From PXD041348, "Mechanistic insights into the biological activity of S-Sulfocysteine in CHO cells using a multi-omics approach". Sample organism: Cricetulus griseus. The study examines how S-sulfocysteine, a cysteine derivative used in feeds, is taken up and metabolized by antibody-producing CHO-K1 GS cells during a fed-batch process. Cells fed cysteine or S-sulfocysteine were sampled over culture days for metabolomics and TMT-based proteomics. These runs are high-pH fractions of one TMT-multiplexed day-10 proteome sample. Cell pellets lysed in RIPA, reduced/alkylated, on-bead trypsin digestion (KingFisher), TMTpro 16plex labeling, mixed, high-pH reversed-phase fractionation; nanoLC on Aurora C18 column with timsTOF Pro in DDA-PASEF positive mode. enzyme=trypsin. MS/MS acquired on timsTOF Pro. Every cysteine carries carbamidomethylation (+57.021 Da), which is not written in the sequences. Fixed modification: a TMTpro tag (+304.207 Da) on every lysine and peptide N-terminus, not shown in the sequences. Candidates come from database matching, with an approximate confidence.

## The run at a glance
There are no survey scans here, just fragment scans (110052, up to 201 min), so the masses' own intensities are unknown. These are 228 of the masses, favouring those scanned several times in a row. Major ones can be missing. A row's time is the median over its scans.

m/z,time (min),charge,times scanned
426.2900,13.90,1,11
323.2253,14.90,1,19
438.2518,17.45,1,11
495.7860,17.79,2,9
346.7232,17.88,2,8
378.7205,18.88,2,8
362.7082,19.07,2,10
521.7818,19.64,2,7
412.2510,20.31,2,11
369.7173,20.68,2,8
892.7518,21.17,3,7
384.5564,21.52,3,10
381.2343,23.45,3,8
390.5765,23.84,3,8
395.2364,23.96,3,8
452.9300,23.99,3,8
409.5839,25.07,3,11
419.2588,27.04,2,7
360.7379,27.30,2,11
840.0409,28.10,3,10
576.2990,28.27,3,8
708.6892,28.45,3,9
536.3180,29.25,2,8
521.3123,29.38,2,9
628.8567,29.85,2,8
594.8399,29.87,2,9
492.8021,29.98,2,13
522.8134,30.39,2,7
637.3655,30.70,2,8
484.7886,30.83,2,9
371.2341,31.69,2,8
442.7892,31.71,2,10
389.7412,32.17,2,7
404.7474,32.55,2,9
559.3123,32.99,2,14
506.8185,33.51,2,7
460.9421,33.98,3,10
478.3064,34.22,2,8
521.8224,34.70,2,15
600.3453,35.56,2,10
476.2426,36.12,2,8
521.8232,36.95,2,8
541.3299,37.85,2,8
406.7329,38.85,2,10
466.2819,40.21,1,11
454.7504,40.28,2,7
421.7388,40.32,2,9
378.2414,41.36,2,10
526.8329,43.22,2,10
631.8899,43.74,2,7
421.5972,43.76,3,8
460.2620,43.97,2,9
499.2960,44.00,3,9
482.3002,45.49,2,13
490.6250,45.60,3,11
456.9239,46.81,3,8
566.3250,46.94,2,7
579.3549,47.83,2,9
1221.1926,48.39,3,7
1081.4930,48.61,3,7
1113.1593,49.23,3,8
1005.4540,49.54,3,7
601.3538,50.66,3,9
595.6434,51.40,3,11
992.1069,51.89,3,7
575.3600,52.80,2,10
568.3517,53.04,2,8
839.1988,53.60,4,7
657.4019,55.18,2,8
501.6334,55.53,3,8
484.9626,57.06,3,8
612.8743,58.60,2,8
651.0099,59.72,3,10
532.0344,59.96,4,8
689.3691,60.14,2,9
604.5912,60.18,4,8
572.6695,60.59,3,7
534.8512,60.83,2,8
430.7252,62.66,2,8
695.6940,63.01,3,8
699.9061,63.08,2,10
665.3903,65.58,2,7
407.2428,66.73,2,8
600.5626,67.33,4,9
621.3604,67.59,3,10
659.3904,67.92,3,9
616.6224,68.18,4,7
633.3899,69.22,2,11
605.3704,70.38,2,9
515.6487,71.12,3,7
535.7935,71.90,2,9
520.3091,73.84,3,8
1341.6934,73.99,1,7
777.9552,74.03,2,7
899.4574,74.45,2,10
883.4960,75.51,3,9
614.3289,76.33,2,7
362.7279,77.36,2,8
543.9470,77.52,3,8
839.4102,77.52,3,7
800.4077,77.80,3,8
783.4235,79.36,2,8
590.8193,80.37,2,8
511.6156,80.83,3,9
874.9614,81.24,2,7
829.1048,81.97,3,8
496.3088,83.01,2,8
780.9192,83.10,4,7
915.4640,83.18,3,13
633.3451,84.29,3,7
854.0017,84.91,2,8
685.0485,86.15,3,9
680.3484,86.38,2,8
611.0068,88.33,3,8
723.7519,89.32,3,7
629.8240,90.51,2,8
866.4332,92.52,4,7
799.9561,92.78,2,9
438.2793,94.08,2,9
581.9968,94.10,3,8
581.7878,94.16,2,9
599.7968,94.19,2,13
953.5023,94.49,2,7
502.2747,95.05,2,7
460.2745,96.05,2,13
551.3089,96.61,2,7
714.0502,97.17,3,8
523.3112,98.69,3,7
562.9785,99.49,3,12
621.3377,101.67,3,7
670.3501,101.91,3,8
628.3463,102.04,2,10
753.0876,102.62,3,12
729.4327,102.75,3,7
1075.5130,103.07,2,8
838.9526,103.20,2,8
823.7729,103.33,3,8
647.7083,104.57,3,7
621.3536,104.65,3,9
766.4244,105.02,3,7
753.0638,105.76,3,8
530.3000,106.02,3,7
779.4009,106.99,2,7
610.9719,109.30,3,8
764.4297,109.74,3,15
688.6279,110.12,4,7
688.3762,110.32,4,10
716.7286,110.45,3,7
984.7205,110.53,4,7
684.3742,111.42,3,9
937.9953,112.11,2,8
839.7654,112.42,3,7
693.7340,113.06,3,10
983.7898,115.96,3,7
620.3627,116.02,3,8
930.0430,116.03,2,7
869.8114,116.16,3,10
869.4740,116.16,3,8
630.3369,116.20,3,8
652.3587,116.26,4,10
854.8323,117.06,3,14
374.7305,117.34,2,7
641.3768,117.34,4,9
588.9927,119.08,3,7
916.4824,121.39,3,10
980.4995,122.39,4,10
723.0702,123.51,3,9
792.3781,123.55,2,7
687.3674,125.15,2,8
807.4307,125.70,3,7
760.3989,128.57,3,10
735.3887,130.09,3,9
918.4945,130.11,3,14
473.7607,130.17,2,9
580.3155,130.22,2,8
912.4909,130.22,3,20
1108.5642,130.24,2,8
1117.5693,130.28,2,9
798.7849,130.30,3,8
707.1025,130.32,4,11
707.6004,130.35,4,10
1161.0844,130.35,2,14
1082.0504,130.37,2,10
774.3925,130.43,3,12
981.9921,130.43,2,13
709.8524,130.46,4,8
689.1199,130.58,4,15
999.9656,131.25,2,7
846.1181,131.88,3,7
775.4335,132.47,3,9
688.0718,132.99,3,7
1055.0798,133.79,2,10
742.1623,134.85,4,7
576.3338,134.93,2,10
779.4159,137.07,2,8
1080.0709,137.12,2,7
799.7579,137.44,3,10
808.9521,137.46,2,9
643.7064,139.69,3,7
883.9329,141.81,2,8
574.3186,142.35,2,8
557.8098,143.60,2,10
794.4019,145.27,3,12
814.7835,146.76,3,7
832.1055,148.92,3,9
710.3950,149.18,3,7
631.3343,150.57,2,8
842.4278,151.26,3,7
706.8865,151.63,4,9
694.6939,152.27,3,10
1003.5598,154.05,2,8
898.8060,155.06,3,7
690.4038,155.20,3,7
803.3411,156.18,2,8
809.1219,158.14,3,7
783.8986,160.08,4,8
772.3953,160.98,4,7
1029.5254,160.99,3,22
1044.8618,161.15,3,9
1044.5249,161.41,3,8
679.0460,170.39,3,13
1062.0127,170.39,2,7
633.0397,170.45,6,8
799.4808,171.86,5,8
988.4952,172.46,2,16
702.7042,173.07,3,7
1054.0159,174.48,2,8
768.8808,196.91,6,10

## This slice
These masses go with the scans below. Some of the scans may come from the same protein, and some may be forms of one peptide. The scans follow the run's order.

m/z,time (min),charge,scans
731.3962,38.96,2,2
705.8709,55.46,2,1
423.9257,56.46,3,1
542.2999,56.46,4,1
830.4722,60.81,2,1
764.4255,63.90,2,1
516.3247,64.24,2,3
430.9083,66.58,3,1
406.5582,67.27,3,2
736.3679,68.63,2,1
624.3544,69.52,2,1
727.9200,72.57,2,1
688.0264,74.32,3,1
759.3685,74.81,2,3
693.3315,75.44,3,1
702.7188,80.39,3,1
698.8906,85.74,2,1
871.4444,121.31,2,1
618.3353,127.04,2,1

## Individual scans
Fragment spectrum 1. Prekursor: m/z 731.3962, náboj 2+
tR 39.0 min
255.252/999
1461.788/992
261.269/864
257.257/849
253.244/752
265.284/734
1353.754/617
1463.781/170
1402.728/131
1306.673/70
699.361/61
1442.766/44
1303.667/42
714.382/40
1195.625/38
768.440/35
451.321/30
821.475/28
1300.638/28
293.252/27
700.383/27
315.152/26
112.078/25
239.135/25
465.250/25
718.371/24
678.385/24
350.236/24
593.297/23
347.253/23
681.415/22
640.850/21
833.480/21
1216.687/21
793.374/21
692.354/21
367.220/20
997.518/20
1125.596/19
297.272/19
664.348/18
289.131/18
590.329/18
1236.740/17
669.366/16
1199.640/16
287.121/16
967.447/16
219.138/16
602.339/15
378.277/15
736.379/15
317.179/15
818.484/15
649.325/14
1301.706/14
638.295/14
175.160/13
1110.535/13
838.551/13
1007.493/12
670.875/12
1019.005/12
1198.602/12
Best hit: CQTSTEK
P(correct): 45%
Alternatives: -
Protein: WD repeat and HMG-box DNA-binding protein 1 (Wdhd1, A0A9J7J6Y6), if the peptide is right
Peaks accounted for: y1 = 451.321, b1 = 465.250, b2 = 593.297, y3 = 681.415, y4 = 768.440, precursor = 1461.788

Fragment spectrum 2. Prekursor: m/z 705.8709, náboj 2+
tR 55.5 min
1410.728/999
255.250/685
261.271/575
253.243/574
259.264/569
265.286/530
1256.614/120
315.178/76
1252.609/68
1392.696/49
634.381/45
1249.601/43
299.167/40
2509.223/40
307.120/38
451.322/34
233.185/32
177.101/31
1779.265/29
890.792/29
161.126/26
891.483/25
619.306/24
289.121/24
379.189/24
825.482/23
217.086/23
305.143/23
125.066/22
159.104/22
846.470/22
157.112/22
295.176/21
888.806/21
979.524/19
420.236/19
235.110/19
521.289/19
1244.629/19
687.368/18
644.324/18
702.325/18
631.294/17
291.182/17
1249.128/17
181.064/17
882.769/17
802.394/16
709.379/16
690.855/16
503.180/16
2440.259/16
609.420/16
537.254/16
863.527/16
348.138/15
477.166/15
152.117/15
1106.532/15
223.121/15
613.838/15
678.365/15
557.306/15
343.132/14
Best hit: unassigned

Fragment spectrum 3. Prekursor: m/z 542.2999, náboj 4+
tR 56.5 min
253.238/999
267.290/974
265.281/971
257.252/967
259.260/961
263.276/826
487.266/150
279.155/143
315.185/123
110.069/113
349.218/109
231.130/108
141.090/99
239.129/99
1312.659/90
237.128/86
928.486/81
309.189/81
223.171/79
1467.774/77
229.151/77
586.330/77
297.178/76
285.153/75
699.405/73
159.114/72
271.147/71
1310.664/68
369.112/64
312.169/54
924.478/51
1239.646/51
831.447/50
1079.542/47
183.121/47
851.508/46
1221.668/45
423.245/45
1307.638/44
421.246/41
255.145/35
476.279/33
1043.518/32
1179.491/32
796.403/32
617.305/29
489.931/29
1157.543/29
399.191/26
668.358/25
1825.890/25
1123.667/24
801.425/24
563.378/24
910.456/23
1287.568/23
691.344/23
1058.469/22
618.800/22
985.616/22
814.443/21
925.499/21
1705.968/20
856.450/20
Best hit: KRDDDNDLVASGPR
P(correct): 90%
Alternatives: -
Protein: Inositol 1,4,5-trisphosphate receptor (A0A8C2MW07)
Peaks accounted for: y2-17 = 255.145, y6-17^2 = 285.153, y3-17 = 312.169, y4-17 = 399.191, y5 = 487.266, b7^3 = 489.931, y6 = 586.330, b6-17^2 = 668.358, y7 = 699.405, y8 = 814.443, b9-18^2 = 831.447, y9-18 = 910.456, y9 = 928.486, y10 = 1043.518, b4 = 1123.667, b5-17 = 1221.668, b7 = 1467.774

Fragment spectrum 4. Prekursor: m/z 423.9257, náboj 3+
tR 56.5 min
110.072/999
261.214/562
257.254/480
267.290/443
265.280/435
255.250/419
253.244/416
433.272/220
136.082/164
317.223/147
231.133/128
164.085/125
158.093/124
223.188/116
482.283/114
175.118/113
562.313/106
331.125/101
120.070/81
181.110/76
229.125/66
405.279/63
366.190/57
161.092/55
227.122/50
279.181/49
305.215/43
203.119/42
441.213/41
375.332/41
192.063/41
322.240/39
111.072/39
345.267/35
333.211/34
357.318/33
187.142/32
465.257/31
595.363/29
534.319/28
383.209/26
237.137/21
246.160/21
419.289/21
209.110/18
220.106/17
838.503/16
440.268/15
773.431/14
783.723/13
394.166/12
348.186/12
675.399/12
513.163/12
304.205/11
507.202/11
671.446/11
Best hit: QELIVHAR
P(correct): 99%
Alternatives: -
Protein: Gamma-tubulin complex component 6 (Tubgcp6, A0A9J7FB28)
Peaks accounted for: H immonium = 110.072, y1-17 = 158.093, y1 = 175.118, y2-17 = 229.125, y2 = 246.160, cleaved tag = 305.215, y3-17 = 366.190, y3 = 383.209, a1 = 405.279, b1 = 433.272, y4-17 = 465.257, y4 = 482.283, a2 = 534.319, b2 = 562.313, y5 = 595.363, b3 = 675.399

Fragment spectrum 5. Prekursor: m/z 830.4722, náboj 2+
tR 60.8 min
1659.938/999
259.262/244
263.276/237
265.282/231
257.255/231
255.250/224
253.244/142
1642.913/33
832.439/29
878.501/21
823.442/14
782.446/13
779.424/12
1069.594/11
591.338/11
Best hit: SGAASTVTTEK
P(correct): 85%
Alternatives: -
Protein: Ferrochelatase (Fech, A0A9J7JAG8)
Peaks accounted for: b4 = 591.338, b6 = 779.424, y4 = 782.446, b7 = 878.501, y7 = 1069.594, precursor = 1659.938

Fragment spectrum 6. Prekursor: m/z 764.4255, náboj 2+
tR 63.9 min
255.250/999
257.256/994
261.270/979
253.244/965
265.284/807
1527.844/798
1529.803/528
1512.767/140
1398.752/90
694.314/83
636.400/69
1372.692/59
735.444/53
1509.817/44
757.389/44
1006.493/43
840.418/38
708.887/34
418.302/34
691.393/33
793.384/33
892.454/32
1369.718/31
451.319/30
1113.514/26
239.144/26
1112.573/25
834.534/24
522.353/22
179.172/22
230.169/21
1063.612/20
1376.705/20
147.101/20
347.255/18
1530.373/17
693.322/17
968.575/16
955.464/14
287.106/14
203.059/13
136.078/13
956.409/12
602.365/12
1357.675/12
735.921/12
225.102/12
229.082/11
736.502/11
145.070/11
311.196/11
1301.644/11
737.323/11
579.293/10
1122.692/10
Best hit: CNDVVNAK
P(correct): 90%
Alternatives: -
Protein: WD repeat and HMG-box DNA-binding protein 1 (Wdhd1, A0A9J7J6Y6)
Peaks accounted for: y1 = 451.319, y2 = 522.353, b2 = 579.293, y3 = 636.400, b3 = 694.314, b4 = 793.384, y5 = 834.534, b5 = 892.454, b6 = 1006.493, y7 = 1063.612, precursor = 1527.844

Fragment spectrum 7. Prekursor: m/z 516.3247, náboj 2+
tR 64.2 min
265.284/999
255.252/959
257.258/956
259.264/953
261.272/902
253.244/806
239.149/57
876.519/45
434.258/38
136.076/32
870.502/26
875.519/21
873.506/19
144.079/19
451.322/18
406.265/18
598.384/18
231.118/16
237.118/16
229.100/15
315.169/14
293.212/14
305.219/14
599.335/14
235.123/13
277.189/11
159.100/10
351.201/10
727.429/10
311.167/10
Best hit: not identified

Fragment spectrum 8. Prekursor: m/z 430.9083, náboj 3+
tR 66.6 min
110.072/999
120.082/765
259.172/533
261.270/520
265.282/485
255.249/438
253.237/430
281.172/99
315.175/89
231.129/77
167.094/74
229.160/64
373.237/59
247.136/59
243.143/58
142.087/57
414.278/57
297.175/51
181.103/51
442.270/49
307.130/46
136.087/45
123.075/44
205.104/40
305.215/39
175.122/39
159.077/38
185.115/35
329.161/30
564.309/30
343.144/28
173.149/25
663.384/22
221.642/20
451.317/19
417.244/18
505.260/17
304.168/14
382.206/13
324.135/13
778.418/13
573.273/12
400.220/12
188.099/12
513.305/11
Best hit: HADVFLER
P(correct): 99%
Alternatives: -
Protein: Inositol 1,4,5-trisphosphate receptor (A0A8C2MW07)
Peaks accounted for: H immonium = 110.072, F immonium = 120.082, y1 = 175.122, b1^2 = 221.642, cleaved tag = 305.215, y3-17 = 400.220, a1 = 414.278, y3 = 417.244, b1 = 442.270, b2 = 513.305, y4 = 564.309, y5 = 663.384, y6 = 778.418

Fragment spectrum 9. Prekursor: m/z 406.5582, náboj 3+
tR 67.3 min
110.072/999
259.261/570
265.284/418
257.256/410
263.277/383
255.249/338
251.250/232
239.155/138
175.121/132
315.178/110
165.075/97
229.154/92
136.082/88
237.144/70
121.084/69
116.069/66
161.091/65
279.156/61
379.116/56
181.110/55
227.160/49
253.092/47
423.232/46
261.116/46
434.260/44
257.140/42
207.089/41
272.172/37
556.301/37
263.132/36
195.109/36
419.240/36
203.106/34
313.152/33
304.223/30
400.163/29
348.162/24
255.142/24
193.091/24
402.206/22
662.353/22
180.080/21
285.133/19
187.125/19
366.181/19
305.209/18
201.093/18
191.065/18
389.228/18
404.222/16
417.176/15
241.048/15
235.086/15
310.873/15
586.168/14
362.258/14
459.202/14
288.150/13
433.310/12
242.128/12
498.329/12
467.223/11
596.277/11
Best hit: ELDHFPR
P(correct): 50%
Alternatives: -
Protein: Ferrochelatase (Fech, A0A9J7JAG8), if the peptide is right
Peaks accounted for: H immonium = 110.072, y1 = 175.121, y2-17 = 255.142, y2 = 272.172, LDH internal = 366.181, DHF internal = 400.163, y3-17 = 402.206, y3 = 419.240, b1 = 434.260, y4 = 556.301

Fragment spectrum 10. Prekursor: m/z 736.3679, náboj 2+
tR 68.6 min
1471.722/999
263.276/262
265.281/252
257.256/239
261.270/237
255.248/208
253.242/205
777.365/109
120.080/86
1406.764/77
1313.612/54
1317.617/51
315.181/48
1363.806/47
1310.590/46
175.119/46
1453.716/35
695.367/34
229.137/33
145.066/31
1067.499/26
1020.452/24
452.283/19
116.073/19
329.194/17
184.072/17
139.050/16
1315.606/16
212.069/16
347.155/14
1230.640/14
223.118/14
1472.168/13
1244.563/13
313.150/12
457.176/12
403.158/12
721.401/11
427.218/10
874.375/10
Best hit: FQDGSNNVMR
P(correct): 90%
Alternatives: -
Protein: Inositol 1,4,5-trisphosphate receptor (A0A8C2MW07)
Peaks accounted for: F immonium = 120.080, y1 = 175.119, b1 = 452.283, b3 = 695.367, y7 = 777.365, y8-18 = 874.375, y9 = 1020.452, b7 = 1067.499, precursor = 1471.722

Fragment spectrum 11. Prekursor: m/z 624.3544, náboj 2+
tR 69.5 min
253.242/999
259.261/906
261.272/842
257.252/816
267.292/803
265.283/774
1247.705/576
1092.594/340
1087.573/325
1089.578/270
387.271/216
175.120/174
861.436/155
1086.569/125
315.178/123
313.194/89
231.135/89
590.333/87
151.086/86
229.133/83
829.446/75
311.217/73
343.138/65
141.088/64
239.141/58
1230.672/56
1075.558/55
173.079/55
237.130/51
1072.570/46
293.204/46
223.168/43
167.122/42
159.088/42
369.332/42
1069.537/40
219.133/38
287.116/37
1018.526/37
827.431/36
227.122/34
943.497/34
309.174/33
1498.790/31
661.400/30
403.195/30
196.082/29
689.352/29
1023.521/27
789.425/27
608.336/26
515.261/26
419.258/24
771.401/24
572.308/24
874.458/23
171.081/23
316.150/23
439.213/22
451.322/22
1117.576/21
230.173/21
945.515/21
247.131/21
Best hit: NGGGVGDVLR
P(correct): 90%
Alternatives: -
Protein: Inositol 1,4,5-trisphosphate receptor (A0A8C2MW07)
Peaks accounted for: y1 = 175.120, y3 = 387.271, b1 = 419.258, b4-18 = 572.308, b4 = 590.333, y9 = 829.446, b7 = 861.436, b8-17 = 943.497, precursor = 1247.705

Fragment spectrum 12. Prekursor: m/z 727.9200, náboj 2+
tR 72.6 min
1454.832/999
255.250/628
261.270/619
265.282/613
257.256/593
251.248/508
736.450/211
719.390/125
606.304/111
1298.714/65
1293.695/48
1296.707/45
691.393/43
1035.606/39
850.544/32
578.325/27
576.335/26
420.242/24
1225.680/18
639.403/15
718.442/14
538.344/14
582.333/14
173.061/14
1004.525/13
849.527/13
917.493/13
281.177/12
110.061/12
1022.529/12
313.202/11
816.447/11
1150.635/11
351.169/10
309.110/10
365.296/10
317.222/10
Best hit: DGELPTSK
P(correct): 90%
Alternatives: -
Protein: Inositol 1,4,5-trisphosphate receptor (A0A8C2MW07)
Peaks accounted for: b1 = 420.242, y2 = 538.344, b3 = 606.304, y3 = 639.403, a4 = 691.393, y4-18 = 718.442, b4 = 719.390, y4 = 736.450, b5 = 816.447, y5 = 849.527, b6 = 917.493, b7 = 1004.525, y7 = 1035.606, precursor = 1454.832

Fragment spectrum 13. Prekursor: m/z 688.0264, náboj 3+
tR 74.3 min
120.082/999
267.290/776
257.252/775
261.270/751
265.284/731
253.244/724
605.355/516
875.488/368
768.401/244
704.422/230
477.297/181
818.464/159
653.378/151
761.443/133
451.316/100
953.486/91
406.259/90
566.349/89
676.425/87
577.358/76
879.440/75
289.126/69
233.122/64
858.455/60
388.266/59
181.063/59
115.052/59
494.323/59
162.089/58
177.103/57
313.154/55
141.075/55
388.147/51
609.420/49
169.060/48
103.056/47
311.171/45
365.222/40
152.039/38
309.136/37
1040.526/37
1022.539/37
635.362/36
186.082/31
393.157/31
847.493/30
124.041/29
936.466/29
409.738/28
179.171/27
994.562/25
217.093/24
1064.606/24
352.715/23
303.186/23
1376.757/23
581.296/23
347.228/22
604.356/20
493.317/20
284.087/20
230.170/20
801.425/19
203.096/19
Best hit: TAQVGGGFSGQDSDK
P(correct): 99%
Alternatives: -
Protein: Inositol 1,4,5-trisphosphate receptor (A0A8C2MW07)
Peaks accounted for: F immonium = 120.082, SGQD internal = 388.147, b1 = 406.259, y1 = 451.316, b2 = 477.297, y2 = 566.349, a3 = 577.358, b3 = 605.355, y3-18 = 635.362, y3 = 653.378, a4 = 676.425, b4 = 704.422, b5 = 761.443, y4 = 768.401, b6 = 818.464, a7 = 847.493, b7-17 = 858.455, b7 = 875.488, y5-17 = 879.440, y6-17 = 936.466, y6 = 953.486, a8 = 994.562, b8 = 1022.539, y7 = 1040.526

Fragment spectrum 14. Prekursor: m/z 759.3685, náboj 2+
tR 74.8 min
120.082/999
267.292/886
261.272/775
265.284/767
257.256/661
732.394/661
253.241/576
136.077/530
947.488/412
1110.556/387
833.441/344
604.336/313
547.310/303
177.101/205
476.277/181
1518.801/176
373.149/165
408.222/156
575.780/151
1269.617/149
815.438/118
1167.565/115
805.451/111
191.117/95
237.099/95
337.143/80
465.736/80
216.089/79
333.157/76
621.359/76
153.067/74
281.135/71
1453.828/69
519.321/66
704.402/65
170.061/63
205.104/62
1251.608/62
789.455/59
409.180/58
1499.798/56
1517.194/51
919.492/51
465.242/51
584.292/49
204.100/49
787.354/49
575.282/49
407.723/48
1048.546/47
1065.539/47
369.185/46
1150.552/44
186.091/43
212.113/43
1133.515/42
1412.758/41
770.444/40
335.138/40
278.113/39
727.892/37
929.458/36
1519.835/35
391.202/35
Best hit: unknown

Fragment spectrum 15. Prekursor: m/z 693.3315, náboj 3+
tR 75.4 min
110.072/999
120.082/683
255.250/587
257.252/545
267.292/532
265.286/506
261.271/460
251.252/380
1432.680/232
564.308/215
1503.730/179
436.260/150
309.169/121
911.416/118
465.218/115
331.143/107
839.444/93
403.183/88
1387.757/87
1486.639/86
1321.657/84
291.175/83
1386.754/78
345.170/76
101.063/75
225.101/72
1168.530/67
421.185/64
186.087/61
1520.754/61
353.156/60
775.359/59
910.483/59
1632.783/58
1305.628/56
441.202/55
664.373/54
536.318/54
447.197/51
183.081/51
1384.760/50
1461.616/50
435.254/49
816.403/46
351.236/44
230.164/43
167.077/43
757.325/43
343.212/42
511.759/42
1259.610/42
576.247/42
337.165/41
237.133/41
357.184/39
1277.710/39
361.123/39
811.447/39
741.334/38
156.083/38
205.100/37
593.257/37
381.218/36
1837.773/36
Best hit: MQQFAEQHQAQHSGF
P(correct): 99%
Alternatives: -
Protein: NADH dehydrogenase [ubiquinone] flavoprotein 1, mitochondrial (Ndufv1, G3I3Y5)
Peaks accounted for: H immonium = 110.072, F immonium = 120.082, y2-18 = 205.100, HQA internal = 337.165, QHS internal = 353.156, b1 = 436.260, y4 = 447.197, a2 = 536.318, b2 = 564.308, y10-17^2 = 576.247, a3 = 664.373, y7-17 = 757.325, a4 = 811.447, b11^2 = 816.403, b4 = 839.444, b5 = 910.483, y8 = 911.416, y10 = 1168.530, b9 = 1432.680, b10 = 1503.730

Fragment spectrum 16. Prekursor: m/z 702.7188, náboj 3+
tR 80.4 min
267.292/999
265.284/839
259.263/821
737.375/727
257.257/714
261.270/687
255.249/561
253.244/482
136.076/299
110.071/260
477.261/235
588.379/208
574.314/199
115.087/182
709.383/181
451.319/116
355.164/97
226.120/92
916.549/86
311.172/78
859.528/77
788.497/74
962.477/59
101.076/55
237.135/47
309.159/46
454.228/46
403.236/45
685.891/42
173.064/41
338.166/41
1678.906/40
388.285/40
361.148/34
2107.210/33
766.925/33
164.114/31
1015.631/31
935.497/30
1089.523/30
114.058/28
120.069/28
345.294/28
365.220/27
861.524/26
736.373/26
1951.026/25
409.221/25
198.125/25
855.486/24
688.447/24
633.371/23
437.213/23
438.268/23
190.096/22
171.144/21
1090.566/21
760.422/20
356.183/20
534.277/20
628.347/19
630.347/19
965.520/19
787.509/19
Best hit: GDPYPQEVGATVHK
P(correct): 99%
Alternatives: -
Protein: Ferrochelatase (Fech, A0A9J7JAG8)
Peaks accounted for: H immonium = 110.071, Y immonium = 136.076, ATVH internal = 409.221, y1 = 451.319, PQEV internal = 454.228, b2 = 477.261, b3 = 574.314, y2 = 588.379, y9-17^2 = 628.347, a4 = 709.383, b4 = 737.375, y11^2 = 766.925, y4 = 788.497, y5 = 859.528, y6 = 916.549, b6 = 962.477, y7 = 1015.631

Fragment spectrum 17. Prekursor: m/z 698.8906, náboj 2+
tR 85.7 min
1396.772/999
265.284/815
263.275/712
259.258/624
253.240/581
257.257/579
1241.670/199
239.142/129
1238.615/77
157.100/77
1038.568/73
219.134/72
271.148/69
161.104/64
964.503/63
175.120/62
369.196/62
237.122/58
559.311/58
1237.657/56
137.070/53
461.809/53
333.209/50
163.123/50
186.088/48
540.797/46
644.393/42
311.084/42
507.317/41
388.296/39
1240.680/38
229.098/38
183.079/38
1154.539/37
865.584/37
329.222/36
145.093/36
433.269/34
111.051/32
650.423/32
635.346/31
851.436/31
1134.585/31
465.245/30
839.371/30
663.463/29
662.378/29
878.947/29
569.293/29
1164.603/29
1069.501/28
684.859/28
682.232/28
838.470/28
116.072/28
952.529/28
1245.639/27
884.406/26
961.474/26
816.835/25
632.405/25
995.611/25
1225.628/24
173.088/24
Best hit: QLYELSPSR
P(correct): 90%
Alternatives: -
Protein: Protein ABHD13 (Abhd13, G3GTP1)
Peaks accounted for: y1 = 175.120, b1 = 433.269, y5 = 559.311, b4 = 838.470, y7 = 851.436, y8 = 964.503, b6 = 1038.568, precursor = 1396.772

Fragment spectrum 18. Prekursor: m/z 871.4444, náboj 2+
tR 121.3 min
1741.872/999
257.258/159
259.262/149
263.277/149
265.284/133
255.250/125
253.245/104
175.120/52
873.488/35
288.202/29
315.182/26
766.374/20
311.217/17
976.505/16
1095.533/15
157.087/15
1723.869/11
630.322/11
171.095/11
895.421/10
Best hit: CVSDESLPFDLR
P(correct): 90%
Alternatives: -
Protein: Inositol 1,4,5-trisphosphate receptor (A0A8C2MW07)
Peaks accounted for: y1 = 175.120, y2 = 288.202, y5-17 = 630.322, b4 = 766.374, b5 = 895.421, y8 = 976.505, b7 = 1095.533, precursor = 1741.872

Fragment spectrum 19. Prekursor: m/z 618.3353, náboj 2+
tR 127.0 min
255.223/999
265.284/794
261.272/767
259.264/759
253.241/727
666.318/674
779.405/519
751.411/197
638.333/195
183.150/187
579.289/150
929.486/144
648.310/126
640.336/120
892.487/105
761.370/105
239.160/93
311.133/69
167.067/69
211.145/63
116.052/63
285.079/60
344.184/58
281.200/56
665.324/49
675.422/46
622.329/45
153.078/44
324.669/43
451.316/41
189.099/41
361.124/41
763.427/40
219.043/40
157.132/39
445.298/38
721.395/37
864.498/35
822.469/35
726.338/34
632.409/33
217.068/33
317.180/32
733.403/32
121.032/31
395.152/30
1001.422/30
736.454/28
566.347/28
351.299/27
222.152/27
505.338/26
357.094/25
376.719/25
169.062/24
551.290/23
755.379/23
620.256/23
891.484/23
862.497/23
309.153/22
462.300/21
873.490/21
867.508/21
Best hit: CNSLLPLD
P(correct): 85%
Alternatives: -
Protein: Inositol 1,4,5-trisphosphate receptor (A0A8C2MW07)
Peaks accounted for: y3 = 344.184, a2 = 551.290, b2 = 579.289, a3 = 638.333, b3-18 = 648.310, b3 = 666.318, a4 = 751.411, b4 = 779.405, a5 = 864.498, b5 = 892.487

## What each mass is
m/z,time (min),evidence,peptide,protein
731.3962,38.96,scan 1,CQTSTEK (only a guess),"Wdhd1, if the peptide is right"
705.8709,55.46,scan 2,not assigned,-
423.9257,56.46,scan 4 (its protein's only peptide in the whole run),QELIVHAR,Tubgcp6 (rests on one peptide)
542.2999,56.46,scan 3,KRDDDNDLVASGPR,"Inositol 1,4,5-trisphosphate receptor (A0A8C2MW07)"
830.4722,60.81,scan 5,SGAASTVTTEK,Fech
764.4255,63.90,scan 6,CNDVVNAK,Wdhd1
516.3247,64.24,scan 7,not assigned,-
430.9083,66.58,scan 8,HADVFLER,"Inositol 1,4,5-trisphosphate receptor (A0A8C2MW07)"
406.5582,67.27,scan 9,ELDHFPR (uncertain),"Fech, if the peptide is right"
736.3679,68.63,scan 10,FQDGSNNVMR,"Inositol 1,4,5-trisphosphate receptor (A0A8C2MW07)"
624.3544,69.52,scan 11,NGGGVGDVLR,"Inositol 1,4,5-trisphosphate receptor (A0A8C2MW07)"
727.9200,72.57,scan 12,DGELPTSK,"Inositol 1,4,5-trisphosphate receptor (A0A8C2MW07)"
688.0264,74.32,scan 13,TAQVGGGFSGQDSDK,"Inositol 1,4,5-trisphosphate receptor (A0A8C2MW07)"
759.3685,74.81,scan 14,not assigned,-
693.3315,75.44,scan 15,MQQFAEQHQAQHSGF,Ndufv1
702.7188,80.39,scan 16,GDPYPQEVGATVHK,Fech
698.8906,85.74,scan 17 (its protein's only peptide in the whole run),QLYELSPSR,Abhd13 (rests on one peptide)
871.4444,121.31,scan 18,CVSDESLPFDLR,"Inositol 1,4,5-trisphosphate receptor (A0A8C2MW07)"
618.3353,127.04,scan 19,CNSLLPLD,"Inositol 1,4,5-trisphosphate receptor (A0A8C2MW07)"

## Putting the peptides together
- Scans 3, 8, 10, 11, 12, 13, 18 and 19: 8 peptides of Inositol 1,4,5-trisphosphate receptor (A0A8C2MW07). These scans cover residues 334-341, 764-775, 910-919, 1397-1404, 1470-1477, 1723-1737, 1836-1849 and 2496-2505 of its 2701 residues.
- Scans 5 and 16: 2 peptides of Ferrochelatase (Fech, A0A9J7JAG8). These scans cover residues 38-48 and 272-285 of its 422 residues. Scan 9 may belong here too.